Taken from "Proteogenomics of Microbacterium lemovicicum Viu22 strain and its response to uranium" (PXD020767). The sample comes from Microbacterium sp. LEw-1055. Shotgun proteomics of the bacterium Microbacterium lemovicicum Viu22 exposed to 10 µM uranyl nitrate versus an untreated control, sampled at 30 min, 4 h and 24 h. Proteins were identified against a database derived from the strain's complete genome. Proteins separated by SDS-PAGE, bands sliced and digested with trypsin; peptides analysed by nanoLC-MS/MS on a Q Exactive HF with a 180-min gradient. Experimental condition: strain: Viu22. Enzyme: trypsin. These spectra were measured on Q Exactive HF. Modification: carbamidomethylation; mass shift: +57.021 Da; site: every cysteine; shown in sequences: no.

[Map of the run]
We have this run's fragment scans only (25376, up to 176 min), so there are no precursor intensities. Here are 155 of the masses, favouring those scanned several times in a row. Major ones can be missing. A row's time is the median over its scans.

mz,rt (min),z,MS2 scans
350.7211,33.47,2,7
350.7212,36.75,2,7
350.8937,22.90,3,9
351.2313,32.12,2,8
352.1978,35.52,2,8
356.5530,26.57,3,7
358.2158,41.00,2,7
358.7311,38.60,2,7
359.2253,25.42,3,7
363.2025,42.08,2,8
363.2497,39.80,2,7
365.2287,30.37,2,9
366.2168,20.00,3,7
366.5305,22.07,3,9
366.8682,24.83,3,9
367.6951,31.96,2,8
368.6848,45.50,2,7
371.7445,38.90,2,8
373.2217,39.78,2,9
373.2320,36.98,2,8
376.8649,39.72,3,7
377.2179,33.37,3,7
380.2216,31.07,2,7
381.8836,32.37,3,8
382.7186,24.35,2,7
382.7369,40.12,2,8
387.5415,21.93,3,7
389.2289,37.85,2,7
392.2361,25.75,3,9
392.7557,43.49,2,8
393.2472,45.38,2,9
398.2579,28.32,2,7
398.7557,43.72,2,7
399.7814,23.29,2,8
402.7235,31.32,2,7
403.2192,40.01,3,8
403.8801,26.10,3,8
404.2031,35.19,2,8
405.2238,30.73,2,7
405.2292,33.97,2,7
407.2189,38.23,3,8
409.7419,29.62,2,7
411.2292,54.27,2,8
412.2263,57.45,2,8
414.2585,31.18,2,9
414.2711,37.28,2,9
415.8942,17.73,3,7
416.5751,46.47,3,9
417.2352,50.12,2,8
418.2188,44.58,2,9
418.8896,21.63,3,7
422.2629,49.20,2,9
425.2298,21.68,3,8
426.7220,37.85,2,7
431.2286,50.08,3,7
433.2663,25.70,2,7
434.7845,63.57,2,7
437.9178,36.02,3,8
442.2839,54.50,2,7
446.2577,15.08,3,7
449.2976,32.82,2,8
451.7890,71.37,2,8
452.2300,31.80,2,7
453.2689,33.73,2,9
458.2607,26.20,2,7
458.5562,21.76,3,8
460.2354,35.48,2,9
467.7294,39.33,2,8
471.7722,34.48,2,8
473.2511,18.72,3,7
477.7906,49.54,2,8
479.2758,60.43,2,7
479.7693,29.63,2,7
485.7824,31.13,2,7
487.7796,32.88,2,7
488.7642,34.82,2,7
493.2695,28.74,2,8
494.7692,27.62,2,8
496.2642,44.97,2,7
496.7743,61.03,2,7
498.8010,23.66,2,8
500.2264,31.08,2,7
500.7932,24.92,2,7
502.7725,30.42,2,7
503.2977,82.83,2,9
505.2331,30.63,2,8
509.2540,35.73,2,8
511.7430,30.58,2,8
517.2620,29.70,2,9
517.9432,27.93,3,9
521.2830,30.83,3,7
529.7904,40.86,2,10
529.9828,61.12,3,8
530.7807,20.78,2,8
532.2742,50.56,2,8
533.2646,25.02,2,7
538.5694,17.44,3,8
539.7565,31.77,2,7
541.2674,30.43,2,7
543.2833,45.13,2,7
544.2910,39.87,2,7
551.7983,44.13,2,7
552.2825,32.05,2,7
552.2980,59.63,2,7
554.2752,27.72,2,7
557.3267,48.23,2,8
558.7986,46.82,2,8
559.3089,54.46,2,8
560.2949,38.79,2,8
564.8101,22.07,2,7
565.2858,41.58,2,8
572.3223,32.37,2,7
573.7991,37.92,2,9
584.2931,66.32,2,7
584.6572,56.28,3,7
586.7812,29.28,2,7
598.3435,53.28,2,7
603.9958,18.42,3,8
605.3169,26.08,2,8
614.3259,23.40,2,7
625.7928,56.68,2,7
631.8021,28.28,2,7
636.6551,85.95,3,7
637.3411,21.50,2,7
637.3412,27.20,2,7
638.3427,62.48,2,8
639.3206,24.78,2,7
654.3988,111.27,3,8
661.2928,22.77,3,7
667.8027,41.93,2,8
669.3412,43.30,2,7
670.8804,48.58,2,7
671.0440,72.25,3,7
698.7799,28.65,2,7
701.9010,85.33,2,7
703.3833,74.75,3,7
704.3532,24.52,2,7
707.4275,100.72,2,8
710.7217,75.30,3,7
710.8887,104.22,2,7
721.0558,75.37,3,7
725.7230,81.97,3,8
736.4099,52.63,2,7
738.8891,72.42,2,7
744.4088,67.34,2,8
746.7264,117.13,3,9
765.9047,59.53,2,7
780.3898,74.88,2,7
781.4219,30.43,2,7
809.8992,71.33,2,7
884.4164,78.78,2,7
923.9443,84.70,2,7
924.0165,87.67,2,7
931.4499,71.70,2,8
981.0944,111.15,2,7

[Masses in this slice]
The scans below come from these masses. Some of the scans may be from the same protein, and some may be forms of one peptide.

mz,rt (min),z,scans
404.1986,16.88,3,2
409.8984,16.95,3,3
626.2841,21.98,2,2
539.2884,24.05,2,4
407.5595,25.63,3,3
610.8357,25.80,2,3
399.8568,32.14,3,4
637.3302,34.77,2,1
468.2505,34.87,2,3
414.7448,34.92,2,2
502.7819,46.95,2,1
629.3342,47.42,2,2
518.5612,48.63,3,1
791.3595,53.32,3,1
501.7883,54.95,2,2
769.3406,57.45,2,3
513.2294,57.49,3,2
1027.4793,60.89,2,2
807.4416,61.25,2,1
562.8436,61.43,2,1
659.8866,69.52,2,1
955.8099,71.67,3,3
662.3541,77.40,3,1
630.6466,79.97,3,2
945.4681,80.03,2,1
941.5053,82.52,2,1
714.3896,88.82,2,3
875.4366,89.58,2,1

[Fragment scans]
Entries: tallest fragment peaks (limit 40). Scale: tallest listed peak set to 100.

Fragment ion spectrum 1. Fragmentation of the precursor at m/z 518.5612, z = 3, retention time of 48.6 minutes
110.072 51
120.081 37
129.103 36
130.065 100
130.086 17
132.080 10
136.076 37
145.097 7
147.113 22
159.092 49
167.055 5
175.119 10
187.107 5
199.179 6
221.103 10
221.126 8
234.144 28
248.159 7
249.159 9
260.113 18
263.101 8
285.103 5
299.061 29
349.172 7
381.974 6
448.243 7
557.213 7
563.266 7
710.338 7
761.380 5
Top candidate: HM[+15.9949]GTNWTFDVDSK [confident, 98%]
Matched peaks:
110.072 51 imm. H
120.081 37 imm. F
129.103 36 y(1)-H2O
130.065 100 ?
130.086 17 y(1)-NH3
132.080 10 ?
136.076 37 ?
145.097 7 ?
147.113 22 y(1)
159.092 49 imm. W
167.055 5 ?
175.119 10 ?
187.107 5 ?
199.179 6 ?
221.103 10 b(2)-CH4SO
221.126 8 ?
234.144 28 y(2)
248.159 7 ?
249.159 9 ?
260.113 18 ?
263.101 8 int. FD
285.103 5 b(2)
299.061 29 ?
349.172 7 y(3)
381.974 6 ?
448.243 7 y(4)
557.213 7 b(5)
563.266 7 y(5)
710.338 7 y(6)
761.380 5 ?

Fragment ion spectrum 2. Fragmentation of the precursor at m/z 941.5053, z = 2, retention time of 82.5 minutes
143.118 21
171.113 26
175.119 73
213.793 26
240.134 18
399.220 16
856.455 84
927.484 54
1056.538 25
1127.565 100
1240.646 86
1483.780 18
Top candidate: AVLDGSVIAEAPQEDLVR [probable, 90%]
Matched peaks:
143.118 21 a(2)
171.113 26 b(2)
175.119 73 y(1)
213.793 26 ?
240.134 18 ?
399.220 16 b(4)
856.455 84 y(7)
927.484 54 y(8)
1056.538 25 y(9)
1127.565 100 y(10)
1240.646 86 y(11)
1483.780 18 y(14)

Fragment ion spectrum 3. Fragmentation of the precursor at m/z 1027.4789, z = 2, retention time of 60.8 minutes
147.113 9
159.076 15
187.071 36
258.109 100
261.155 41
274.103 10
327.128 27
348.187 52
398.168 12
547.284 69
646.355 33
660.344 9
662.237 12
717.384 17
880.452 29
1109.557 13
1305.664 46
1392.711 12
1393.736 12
Top candidate: ADAMSADSPVTQYAVAQSGGK [confident, 99%]
Matched peaks:
147.113 9 y(1)
159.076 15 a(2)
187.071 36 b(2)
258.109 100 b(3)
261.155 41 y(3)
274.103 10 int. SAD
327.128 27 ?
348.187 52 y(4)
398.168 12 ?
547.284 69 y(6)
646.355 33 y(7)
660.344 9 ?
662.237 12 b(7)
717.384 17 y(8)
880.452 29 y(9)
1109.557 13 y(11)
1305.664 46 y(13)
1392.711 12 y(14)
1393.736 12 ?

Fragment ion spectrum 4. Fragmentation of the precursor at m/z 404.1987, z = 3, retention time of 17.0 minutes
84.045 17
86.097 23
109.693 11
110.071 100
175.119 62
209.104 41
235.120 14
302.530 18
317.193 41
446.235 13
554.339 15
Top candidate: AHEGLADAEAAR [probable, 90%]
From: Uncharacterized protein (MTE01_15110, A0A4Y3QJJ1, Microbacterium testaceum)
Matched peaks:
84.045 17 imm. E-H2O
86.097 23 imm. L/I
109.693 11 ?
110.071 100 imm. H
175.119 62 y(1)
209.104 41 b(2)
235.120 14 ?
302.530 18 ?
317.193 41 y(3)
446.235 13 y(4)
554.339 15 ?

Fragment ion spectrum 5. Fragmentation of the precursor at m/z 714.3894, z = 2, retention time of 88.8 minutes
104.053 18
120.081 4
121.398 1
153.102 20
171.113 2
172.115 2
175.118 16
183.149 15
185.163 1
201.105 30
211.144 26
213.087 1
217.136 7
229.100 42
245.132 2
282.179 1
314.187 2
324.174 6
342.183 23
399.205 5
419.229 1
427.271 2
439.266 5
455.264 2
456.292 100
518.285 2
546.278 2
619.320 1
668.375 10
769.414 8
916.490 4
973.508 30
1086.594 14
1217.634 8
Top candidate: IPMIGFTPDPAIR [confident, 99%]
Matched peaks:
104.053 18 imm. M
120.081 4 imm. F
121.398 1 ?
153.102 20 ?
171.113 2 int. IG
172.115 2 ?
175.118 16 y(1)
183.149 15 a(2)
185.163 1 ?
201.105 30 int. PM-CO
211.144 26 b(2)
213.087 1 int. PD
217.136 7 int. MI-CO
229.100 42 int. PM
245.132 2 int. MI
282.179 1 int. PAI
314.187 2 a(3)
324.174 6 b(3)-H2O
342.183 23 b(3)
399.205 5 int. PMIG
419.229 1 int. IGFT
427.271 2 a(4)
439.266 5 y(4)-NH3
455.264 2 b(4)
456.292 100 y(4)
518.285 2 ?
546.278 2 int. PMIGF
619.320 1 ?
668.375 10 y(6)
769.414 8 y(7)
916.490 4 y(8)
973.508 30 y(9)
1086.594 14 y(10)
1217.634 8 y(11)

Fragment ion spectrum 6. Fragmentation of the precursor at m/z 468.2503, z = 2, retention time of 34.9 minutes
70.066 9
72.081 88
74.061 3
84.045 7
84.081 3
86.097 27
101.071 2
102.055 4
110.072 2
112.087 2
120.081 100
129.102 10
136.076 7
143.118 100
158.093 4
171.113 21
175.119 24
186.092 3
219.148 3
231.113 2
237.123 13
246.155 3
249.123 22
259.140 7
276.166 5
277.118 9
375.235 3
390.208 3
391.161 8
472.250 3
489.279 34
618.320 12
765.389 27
Top candidate: AVFENVTR [confident, 99%]
From: LemA family protein (DC432_12365, A0A2T7W7T3, Microbacterium testaceum)
Matched peaks:
70.066 9 ?
72.081 88 imm. V
74.061 3 imm. T
84.045 7 imm. E-H2O
84.081 3 ?
86.097 27 ?
101.071 2 ?
102.055 4 imm. E
110.072 2 ?
112.087 2 imm. R-NH3
120.081 100 imm. F
129.102 10 ?
136.076 7 ?
143.118 100 a(2)
158.093 4 y(1)-NH3
171.113 21 b(2)
175.119 24 y(1)
186.092 3 ?
219.148 3 ?
231.113 2 ?
237.123 13 ?
246.155 3 ?
249.123 22 int. FE-CO
259.140 7 y(2)-NH3
276.166 5 y(2)
277.118 9 int. FE
375.235 3 y(3)
390.208 3 ?
391.161 8 int. FEN
472.250 3 y(4)-NH3
489.279 34 y(4)
618.320 12 y(5)
765.389 27 y(6)

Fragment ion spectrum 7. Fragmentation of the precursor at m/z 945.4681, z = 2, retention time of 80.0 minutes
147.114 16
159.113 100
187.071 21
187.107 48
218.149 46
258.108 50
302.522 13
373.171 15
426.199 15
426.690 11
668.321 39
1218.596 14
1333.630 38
Top candidate: SVADALDAAATHVSFTDAK [probable, 90%]
Matched peaks:
147.114 16 y(1)
159.113 100 a(2)
187.071 21 int. AD
187.107 48 b(2)
218.149 46 y(2)
258.108 50 int. ADA
302.522 13 ?
373.171 15 b(4)
426.199 15 b(5)-H2O
426.690 11 ?
668.321 39 y(6)
1218.596 14 y(12)
1333.630 38 y(13)

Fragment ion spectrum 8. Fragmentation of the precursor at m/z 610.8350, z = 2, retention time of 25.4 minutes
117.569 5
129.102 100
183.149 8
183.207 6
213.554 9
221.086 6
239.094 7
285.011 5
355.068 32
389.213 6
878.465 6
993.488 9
Top candidate: KVDGGYLVNGAK [probable, 90%]
Matched peaks:
117.569 5 ?
129.102 100 y(1)-H2O
183.149 8 ?
183.207 6 ?
213.554 9 ?
221.086 6 ?
239.094 7 ?
285.011 5 ?
355.068 32 ?
389.213 6 y(4)
878.465 6 y(9)
993.488 9 y(10)

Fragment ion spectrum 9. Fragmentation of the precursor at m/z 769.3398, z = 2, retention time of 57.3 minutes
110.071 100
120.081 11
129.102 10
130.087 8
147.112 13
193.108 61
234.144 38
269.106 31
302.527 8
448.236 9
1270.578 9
Against scan 1, the neutral mass is about 16.00 Da lighter. The peaks in common include that scan's y(1), y(2) and y(4). Moved by the same mass: scan 1's b(2) to 269.106.
Top candidate: HMGTNWTFDVDSK [probable, 90%]
Matched peaks:
110.071 100 imm. H
120.081 11 imm. F
129.102 10 y(1)-H2O
130.087 8 y(1)-NH3
147.112 13 y(1)
193.108 61 ?
234.144 38 y(2)
269.106 31 b(2)
302.527 8 ?
448.236 9 y(4)
1270.578 9 ?

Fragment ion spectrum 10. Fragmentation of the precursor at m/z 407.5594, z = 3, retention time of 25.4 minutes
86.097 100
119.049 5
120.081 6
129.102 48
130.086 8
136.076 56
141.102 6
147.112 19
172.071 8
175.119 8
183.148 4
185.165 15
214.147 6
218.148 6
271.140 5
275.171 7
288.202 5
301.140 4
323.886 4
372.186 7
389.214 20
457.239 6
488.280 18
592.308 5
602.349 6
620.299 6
Top candidate: KVDGGYLVNGAK [confident, 99%]
Matched peaks:
86.097 100 imm. L/I
119.049 5 ?
120.081 6 ?
129.102 48 y(1)-H2O
130.086 8 y(1)-NH3
136.076 56 imm. Y
141.102 6 ?
147.112 19 y(1)
172.071 8 int. NG
175.119 8 ?
183.148 4 ?
185.165 15 ?
214.147 6 ?
218.148 6 y(2)
271.140 5 int. VNG
275.171 7 y(3)
288.202 5 ?
301.140 4 ?
323.886 4 ?
372.186 7 y(4)-NH3
389.214 20 y(4)
457.239 6 b(5)
488.280 18 y(5)
592.308 5 a(6)
602.349 6 ?
620.299 6 b(6)

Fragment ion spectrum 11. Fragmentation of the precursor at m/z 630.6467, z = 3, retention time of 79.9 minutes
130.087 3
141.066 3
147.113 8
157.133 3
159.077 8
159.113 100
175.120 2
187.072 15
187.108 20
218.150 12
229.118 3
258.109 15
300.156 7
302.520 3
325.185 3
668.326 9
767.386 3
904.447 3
The same neutral mass as scan 7, at another charge and at about the same time. The peaks in common include scan 7's b(2), y(1), y(2) and y(6).
Top candidate: SVADALDAAATHVSFTDAK [probable, 90%]
Matched peaks:
130.087 3 y(1)-NH3
141.066 3 ?
147.113 8 y(1)
157.133 3 ?
159.077 8 int. AD-CO
159.113 100 a(2)
175.120 2 ?
187.072 15 int. AD
187.108 20 b(2)
218.150 12 y(2)
229.118 3 int. LD
258.109 15 int. ADA
300.156 7 int. DAL
302.520 3 ?
325.185 3 ?
668.326 9 y(6)
767.386 3 y(7)
904.447 3 y(8)

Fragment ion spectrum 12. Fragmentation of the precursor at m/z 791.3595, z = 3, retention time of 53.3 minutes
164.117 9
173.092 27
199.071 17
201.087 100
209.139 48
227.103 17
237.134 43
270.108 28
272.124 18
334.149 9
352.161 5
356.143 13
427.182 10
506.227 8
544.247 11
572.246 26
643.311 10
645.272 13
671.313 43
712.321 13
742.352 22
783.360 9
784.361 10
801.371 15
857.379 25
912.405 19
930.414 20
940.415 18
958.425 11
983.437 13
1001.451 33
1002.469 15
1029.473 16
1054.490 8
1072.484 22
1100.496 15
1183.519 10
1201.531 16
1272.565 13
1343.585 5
Top candidate: HVDGYVADTAAAEAAERPEEAEA [confident, 99%]
Matched peaks:
164.117 9 ?
173.092 27 int. TA
199.071 17 ?
201.087 100 y(2)-H2O
209.139 48 a(2)
227.103 17 int. PE
237.134 43 b(2)
270.108 28 ?
272.124 18 y(3)-H2O
334.149 9 b(3)-H2O
352.161 5 b(3)
356.143 13 int. PEE
427.182 10 int. PEEA
506.227 8 b(10)-H2O²⁺
544.247 11 a(5)
572.246 26 b(5)
643.311 10 ?
645.272 13 y(6)
671.313 43 b(6)
712.321 13 ?
742.352 22 b(7)
783.360 9 y(7)-H2O
784.361 10 ?
801.371 15 y(7)
857.379 25 b(8)
912.405 19 y(8)-H2O
930.414 20 y(8)
940.415 18 b(9)-H2O
958.425 11 b(9)
983.437 13 y(9)-H2O
1001.451 33 y(9)
1002.469 15 ?
1029.473 16 ?
1054.490 8 ?
1072.484 22 y(10)
1100.496 15 b(11)
1183.519 10 y(11)-H2O
1201.531 16 y(11)
1272.565 13 y(12)
1343.585 5 ?

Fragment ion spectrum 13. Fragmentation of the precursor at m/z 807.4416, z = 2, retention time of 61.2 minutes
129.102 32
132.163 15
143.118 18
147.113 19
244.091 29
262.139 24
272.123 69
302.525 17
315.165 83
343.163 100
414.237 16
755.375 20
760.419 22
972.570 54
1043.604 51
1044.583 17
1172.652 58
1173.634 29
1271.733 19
Top candidate: VGDAVEALVLQKEDK [confident, 99%]
Matched peaks:
129.102 32 a(2)
132.163 15 ?
143.118 18 ?
147.113 19 y(1)
244.091 29 int. GDA
262.139 24 y(2)
272.123 69 b(3)
302.525 17 ?
315.165 83 a(4)
343.163 100 b(4)
414.237 16 ?
755.375 20 ?
760.419 22 y(6)
972.570 54 y(8)
1043.604 51 y(9)
1044.583 17 ?
1172.652 58 y(10)
1173.634 29 ?
1271.733 19 y(11)

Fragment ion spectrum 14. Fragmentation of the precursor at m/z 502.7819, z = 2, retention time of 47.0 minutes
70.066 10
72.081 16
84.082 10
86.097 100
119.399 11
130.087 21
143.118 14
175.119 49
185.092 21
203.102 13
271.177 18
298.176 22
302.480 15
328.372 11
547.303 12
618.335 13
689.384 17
Top candidate: TTLAAMAVAR [confident, 99%]
Matched peaks:
70.066 10 ?
72.081 16 imm. V
84.082 10 ?
86.097 100 imm. L/I
119.399 11 ?
130.087 21 ?
143.118 14 ?
175.119 49 y(1)
185.092 21 b(2)-H2O
203.102 13 b(2)
271.177 18 ?
298.176 22 b(3)-H2O
302.480 15 ?
328.372 11 ?
547.303 12 y(5)
618.335 13 y(6)
689.384 17 y(7)

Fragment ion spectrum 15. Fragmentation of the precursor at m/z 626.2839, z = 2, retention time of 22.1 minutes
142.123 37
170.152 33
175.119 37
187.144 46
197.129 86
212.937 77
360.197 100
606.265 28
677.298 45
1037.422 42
Top candidate: LTSSDAAMDNAR [probable, 90%]
Matched peaks:
142.123 37 ?
170.152 33 ?
175.119 37 y(1)
187.144 46 a(2)
197.129 86 b(2)-H2O
212.937 77 ?
360.197 100 y(3)
606.265 28 y(5)
677.298 45 y(6)
1037.422 42 y(10)

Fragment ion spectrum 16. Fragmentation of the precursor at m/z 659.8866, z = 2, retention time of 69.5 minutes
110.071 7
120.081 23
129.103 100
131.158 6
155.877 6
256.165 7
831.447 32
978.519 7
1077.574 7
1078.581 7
Top candidate: IKVFPNNLFAR [probable, 90%]
From: LemA family protein (DC432_12365, A0A2T7W7T3, Microbacterium testaceum)
Matched peaks:
110.071 7 ?
120.081 23 imm. F
129.103 100 ?
131.158 6 ?
155.877 6 ?
256.165 7 ?
831.447 32 y(7)
978.519 7 y(8)
1077.574 7 y(9)
1078.581 7 y(9)+i

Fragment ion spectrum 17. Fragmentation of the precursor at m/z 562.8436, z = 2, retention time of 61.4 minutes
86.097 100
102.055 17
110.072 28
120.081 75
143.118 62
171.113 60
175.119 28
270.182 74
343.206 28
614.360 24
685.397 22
Top candidate: GLVAVASAIPAR [confident, 99%]
Matched peaks:
86.097 100 imm. L/I
102.055 17 ?
110.072 28 ?
120.081 75 ?
143.118 62 a(2)
171.113 60 b(2)
175.119 28 y(1)
270.182 74 b(3)
343.206 28 y(3)
614.360 24 y(6)
685.397 22 y(7)

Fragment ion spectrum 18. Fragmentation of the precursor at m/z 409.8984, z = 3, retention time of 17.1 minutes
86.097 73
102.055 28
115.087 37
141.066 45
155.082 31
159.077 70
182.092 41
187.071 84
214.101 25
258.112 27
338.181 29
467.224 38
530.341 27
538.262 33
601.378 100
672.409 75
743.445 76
Top candidate: QAVGEAAANIRK [probable, 90%]
From: Large ribosomal subunit protein uL6 (rplF, A0A4Y3QGI5, Microbacterium testaceum)
Matched peaks:
86.097 73 imm. L/I
102.055 28 imm. E
115.087 37 ?
141.066 45 ?
155.082 31 ?
159.077 70 int. GE-CO
182.092 41 b(2)-H2O
187.071 84 int. GE
214.101 25 ?
258.112 27 ?
338.181 29 b(4)-H2O
467.224 38 b(5)-H2O
530.341 27 y(4)
538.262 33 b(6)-H2O
601.378 100 y(5)
672.409 75 y(6)
743.445 76 y(7)

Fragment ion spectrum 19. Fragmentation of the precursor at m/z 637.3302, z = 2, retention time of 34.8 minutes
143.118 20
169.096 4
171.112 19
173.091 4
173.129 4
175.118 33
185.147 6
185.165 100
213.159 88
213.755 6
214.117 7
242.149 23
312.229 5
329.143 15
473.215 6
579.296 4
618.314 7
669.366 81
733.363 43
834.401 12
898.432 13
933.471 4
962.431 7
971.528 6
Top candidate: VLVNDPGTGVM[+15.9949]R [probable, 90%]
From: a variant or close relative of Urocanate hydratase (hutU, A0AAJ6ANV2, Microbacterium maritypicum)
Matched peaks:
143.118 20 ?
169.096 4 ?
171.112 19 ?
173.091 4 ?
173.129 4 ?
175.118 33 y(1)
185.147 6 ?
185.165 100 a(2)
213.159 88 b(2)
213.755 6 ?
214.117 7 int. VN
242.149 23 ?
312.229 5 b(3)
329.143 15 int. VND
473.215 6 ?
579.296 4 y(5)
618.314 7 ?
669.366 81 y(7)-CH4SO
733.363 43 y(7)
834.401 12 ?
898.432 13 y(9)-CH4SO
933.471 4 ?
962.431 7 y(9)
971.528 6 ?

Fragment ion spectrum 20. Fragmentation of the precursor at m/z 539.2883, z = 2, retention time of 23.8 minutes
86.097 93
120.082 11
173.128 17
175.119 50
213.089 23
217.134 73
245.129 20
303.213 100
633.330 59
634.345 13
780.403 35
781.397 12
Top candidate: ISPFGSADKR [probable, 90%]
From: Peptide chain release factor 2 (prfB, A0ACD4BA32, Microbacterium maritypicum)
Matched peaks:
86.097 93 imm. L/I
120.082 11 imm. F
173.128 17 a(2)
175.119 50 y(1)
213.089 23 ?
217.134 73 int. PF-CO
245.129 20 int. PF
303.213 100 y(2)
633.330 59 y(6)
634.345 13 ?
780.403 35 y(7)
781.397 12 ?

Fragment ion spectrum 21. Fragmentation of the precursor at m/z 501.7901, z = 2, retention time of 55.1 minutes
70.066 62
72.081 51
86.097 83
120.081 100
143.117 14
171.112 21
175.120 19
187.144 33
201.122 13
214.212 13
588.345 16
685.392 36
Top candidate: VAFPLAQTR [confident, 99%]
Matched peaks:
70.066 62 imm. P
72.081 51 imm. V
86.097 83 imm. L/I
120.081 100 imm. F
143.117 14 a(2)
171.112 21 b(2)
175.120 19 y(1)
187.144 33 ?
201.122 13 ?
214.212 13 ?
588.345 16 y(5)
685.392 36 y(6)

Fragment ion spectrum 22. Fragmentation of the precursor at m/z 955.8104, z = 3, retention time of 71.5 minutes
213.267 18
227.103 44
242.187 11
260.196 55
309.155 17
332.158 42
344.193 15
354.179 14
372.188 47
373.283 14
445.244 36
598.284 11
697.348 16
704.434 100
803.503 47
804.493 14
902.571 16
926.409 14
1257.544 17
Top candidate: KGGEPEVNDTETYDNGEKVVPSFLLK [probable, 90%]
Matched peaks:
213.267 18 ?
227.103 44 int. EP
242.187 11 y(2)-H2O
260.196 55 y(2)
309.155 17 ?
332.158 42 int. PSF
344.193 15 a(4)
354.179 14 b(4)-H2O
372.188 47 b(4)
373.283 14 y(3)
445.244 36 int. PSFL
598.284 11 b(6)
697.348 16 b(7)
704.434 100 y(6)
803.503 47 y(7)
804.493 14 ?
902.571 16 y(8)
926.409 14 b(9)
1257.544 17 b(12)

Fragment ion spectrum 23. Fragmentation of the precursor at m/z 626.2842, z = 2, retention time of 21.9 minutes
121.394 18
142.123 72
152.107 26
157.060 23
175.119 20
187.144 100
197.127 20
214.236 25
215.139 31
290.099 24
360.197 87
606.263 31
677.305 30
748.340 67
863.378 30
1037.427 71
Same precursor as scan 15 and at about the same time. The peaks in common include that scan's y(1), y(3), y(5), y(6) and y(10).
Top candidate: LTSSDAAMDNAR [confident, 99%]
Matched peaks:
121.394 18 ?
142.123 72 ?
152.107 26 ?
157.060 23 ?
175.119 20 y(1)
187.144 100 a(2)
197.127 20 b(2)-H2O
214.236 25 ?
215.139 31 b(2)
290.099 24 int. SSD
360.197 87 y(3)
606.263 31 y(5)
677.305 30 y(6)
748.340 67 y(7)
863.378 30 y(8)
1037.427 71 y(10)

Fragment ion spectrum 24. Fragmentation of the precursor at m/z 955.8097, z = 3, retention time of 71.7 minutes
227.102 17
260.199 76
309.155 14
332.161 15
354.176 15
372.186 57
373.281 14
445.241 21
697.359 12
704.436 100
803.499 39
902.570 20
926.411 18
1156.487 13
Same precursor as scan 22 and at about the same time. Recurring here: that scan's b(4), b(7), b(9), y(2), y(3), y(6), y(7) and y(8).
Top candidate: KGGEPEVNDTETYDNGEKVVPSFLLK [probable, 90%]
Matched peaks:
227.102 17 int. EP
260.199 76 y(2)
309.155 14 ?
332.161 15 int. PSF
354.176 15 b(4)-H2O
372.186 57 b(4)
373.281 14 y(3)
445.241 21 int. PSFL
697.359 12 b(7)
704.436 100 y(6)
803.499 39 y(7)
902.570 20 y(8)
926.411 18 b(9)
1156.487 13 ?

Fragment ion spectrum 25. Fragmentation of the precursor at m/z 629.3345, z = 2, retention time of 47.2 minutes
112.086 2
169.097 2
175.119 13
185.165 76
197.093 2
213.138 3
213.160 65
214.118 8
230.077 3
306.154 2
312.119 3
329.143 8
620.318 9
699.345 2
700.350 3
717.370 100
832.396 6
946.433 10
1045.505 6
Compared with scan 19, this peptide measures about 15.99 Da lighter. The peaks in common include that scan's b(2) and y(1). Shifted by that mass: that scan's y(7) to 717.370, y(9) to 946.433.
Top candidate: VLVNDPGTGVMR [confident, 99%]
From: a variant or close relative of Urocanate hydratase (hutU, A0AAJ6ANV2, Microbacterium maritypicum)
Matched peaks:
112.086 2 imm. R-NH3
169.097 2 ?
175.119 13 y(1)
185.165 76 a(2)
197.093 2 ?
213.138 3 ?
213.160 65 b(2)
214.118 8 int. VN
230.077 3 int. ND
306.154 2 y(2)
312.119 3 ?
329.143 8 int. VND
620.318 9 y(6)
699.345 2 ?
700.350 3 y(7)-NH3
717.370 100 y(7)
832.396 6 y(8)
946.433 10 y(9)
1045.505 6 y(10)

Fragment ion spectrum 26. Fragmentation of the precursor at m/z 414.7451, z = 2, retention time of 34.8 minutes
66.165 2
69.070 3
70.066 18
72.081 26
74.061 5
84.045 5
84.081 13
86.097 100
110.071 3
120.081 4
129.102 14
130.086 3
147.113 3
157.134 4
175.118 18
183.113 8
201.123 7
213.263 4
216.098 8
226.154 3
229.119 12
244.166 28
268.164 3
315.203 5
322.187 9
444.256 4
Top candidate: LDVSVAPK [confident, 98%]
Matched peaks:
66.165 2 ?
69.070 3 ?
70.066 18 imm. P
72.081 26 imm. V
74.061 5 ?
84.045 5 ?
84.081 13 imm. K-NH3
86.097 100 imm. L/I
110.071 3 ?
120.081 4 ?
129.102 14 y(1)-H2O
130.086 3 y(1)-NH3
147.113 3 y(1)
157.134 4 ?
175.118 18 ?
183.113 8 ?
201.123 7 a(2)
213.263 4 ?
216.098 8 ?
226.154 3 y(2)-H2O
229.119 12 b(2)
244.166 28 y(2)
268.164 3 int. VAP
315.203 5 y(3)
322.187 9 ?
444.256 4 ?

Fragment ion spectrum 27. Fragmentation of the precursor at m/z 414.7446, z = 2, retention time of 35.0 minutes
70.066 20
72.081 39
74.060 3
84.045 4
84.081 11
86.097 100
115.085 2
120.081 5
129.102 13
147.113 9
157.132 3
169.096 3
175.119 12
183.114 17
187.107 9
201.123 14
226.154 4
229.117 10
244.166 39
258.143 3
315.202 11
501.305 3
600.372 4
Same precursor as scan 26 and at about the same time. The peaks in common include scan 26's b(2), y(1), y(2) and y(3).
Top candidate: LDVSVAPK [confident, 99%]
Matched peaks:
70.066 20 imm. P
72.081 39 imm. V
74.060 3 ?
84.045 4 ?
84.081 11 imm. K-NH3
86.097 100 imm. L/I
115.085 2 ?
120.081 5 ?
129.102 13 y(1)-H2O
147.113 9 y(1)
157.132 3 ?
169.096 3 int. AP
175.119 12 ?
183.114 17 ?
187.107 9 int. VS
201.123 14 a(2)
226.154 4 y(2)-H2O
229.117 10 b(2)
244.166 39 y(2)
258.143 3 int. SVA
315.202 11 y(3)
501.305 3 y(5)
600.372 4 y(6)

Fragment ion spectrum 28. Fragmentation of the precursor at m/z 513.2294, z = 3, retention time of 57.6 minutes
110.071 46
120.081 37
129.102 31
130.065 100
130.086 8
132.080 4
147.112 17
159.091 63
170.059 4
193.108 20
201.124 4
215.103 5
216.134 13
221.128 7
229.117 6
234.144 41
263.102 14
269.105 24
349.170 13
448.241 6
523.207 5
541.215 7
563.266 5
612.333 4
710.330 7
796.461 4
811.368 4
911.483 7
Same neutral mass as scan 9, in a different charge state and at about the same time. The peaks in common include that scan's b(2), y(1), y(2) and y(4).
Top candidate: HMGTNWTFDVDSK [confident, 99%]
Matched peaks:
110.071 46 imm. H
120.081 37 imm. F
129.102 31 y(1)-H2O
130.065 100 ?
130.086 8 y(1)-NH3
132.080 4 ?
147.112 17 y(1)
159.091 63 imm. W
170.059 4 ?
193.108 20 ?
201.124 4 ?
215.103 5 int. DV
216.134 13 y(2)-H2O
221.128 7 ?
229.117 6 ?
234.144 41 y(2)
263.102 14 int. FD
269.105 24 b(2)
349.170 13 y(3)
448.241 6 y(4)
523.207 5 b(5)-H2O
541.215 7 b(5)
563.266 5 y(5)
612.333 4 ?
710.330 7 y(6)
796.461 4 ?
811.368 4 y(7)
911.483 7 ?

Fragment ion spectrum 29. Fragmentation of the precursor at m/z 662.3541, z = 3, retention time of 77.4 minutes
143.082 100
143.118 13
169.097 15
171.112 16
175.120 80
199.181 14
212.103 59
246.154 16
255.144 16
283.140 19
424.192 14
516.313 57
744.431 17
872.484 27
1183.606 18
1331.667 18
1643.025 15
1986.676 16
Top candidate: AAAGTAVLFSSHQLDLVER [probable, 90%]
Matched peaks:
143.082 100 b(2)
143.118 13 int. AV-CO
169.097 15 ?
171.112 16 int. AV
175.120 80 y(1)
199.181 14 ?
212.103 59 ?
246.154 16 ?
255.144 16 ?
283.140 19 ?
424.192 14 ?
516.313 57 y(4)
744.431 17 y(6)
872.484 27 y(7)
1183.606 18 y(10)
1331.667 18 ?
1643.025 15 ?
1986.676 16 ?

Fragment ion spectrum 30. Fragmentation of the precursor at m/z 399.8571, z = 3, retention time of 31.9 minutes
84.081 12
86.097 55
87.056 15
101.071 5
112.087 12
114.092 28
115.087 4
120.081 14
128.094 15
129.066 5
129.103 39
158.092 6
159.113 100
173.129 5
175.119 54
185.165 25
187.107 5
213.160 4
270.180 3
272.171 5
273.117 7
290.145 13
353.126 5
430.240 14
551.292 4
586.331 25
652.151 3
Top candidate: no reliable match

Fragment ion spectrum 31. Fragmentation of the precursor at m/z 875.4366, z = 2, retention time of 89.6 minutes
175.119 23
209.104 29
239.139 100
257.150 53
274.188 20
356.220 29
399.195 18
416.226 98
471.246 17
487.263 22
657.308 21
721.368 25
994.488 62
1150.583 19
Top candidate: [+42.0106]-TIVDEGVSSVYAAPGSR [confident, 99%]
Matched peaks:
175.119 23 y(1)
209.104 29 ?
239.139 100 b(2)-H2O
257.150 53 b(2)
274.188 20 ?
356.220 29 b(3)
399.195 18 y(4)-NH3
416.226 98 y(4)
471.246 17 b(4)
487.263 22 y(5)
657.308 21 b(6)
721.368 25 y(7)
994.488 62 y(10)
1150.583 19 y(12)

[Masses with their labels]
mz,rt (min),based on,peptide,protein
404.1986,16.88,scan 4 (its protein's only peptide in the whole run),AHEGLADAEAAR,Uncharacterized protein (A0A4Y3QJJ1) (rests on one peptide)
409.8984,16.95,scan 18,QAVGEAAANIRK,rplF
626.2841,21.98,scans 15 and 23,LTSSDAAMDNAR,-
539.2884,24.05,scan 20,ISPFGSADKR,prfB
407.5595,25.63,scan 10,KVDGGYLVNGAK,-
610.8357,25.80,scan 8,KVDGGYLVNGAK,-
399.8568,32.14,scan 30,unlabelled,-
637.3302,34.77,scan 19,VLVNDPGTGVM[+15.9949]R,a variant or close relative of hutU
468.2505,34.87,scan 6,AVFENVTR,LemA family protein (A0A2T7W7T3)
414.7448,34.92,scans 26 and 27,LDVSVAPK,-
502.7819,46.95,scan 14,TTLAAMAVAR,-
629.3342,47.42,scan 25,VLVNDPGTGVMR,a variant or close relative of hutU
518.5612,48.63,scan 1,HM[+15.9949]GTNWTFDVDSK,-
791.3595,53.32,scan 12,HVDGYVADTAAAEAAERPEEAEA,-
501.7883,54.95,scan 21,VAFPLAQTR,-
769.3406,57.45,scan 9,HMGTNWTFDVDSK,-
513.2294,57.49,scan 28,HMGTNWTFDVDSK,-
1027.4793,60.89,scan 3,ADAMSADSPVTQYAVAQSGGK,-
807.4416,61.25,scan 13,VGDAVEALVLQKEDK,-
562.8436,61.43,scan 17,GLVAVASAIPAR,-
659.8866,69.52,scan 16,IKVFPNNLFAR,LemA family protein (A0A2T7W7T3)
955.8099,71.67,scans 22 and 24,KGGEPEVNDTETYDNGEKVVPSFLLK,-
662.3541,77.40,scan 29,AAAGTAVLFSSHQLDLVER,-
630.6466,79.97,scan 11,SVADALDAAATHVSFTDAK,-
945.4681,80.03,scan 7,SVADALDAAATHVSFTDAK,-
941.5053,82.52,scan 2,AVLDGSVIAEAPQEDLVR,-
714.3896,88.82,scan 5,IPMIGFTPDPAIR,-
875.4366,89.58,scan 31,[+42.0106]-TIVDEGVSSVYAAPGSR,-

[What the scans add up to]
- Scans 6 and 16: 2 peptides of LemA family protein (DC432_12365, A0A2T7W7T3, Microbacterium testaceum). These scans cover residues 70-77 and 153-163 of its 189 residues.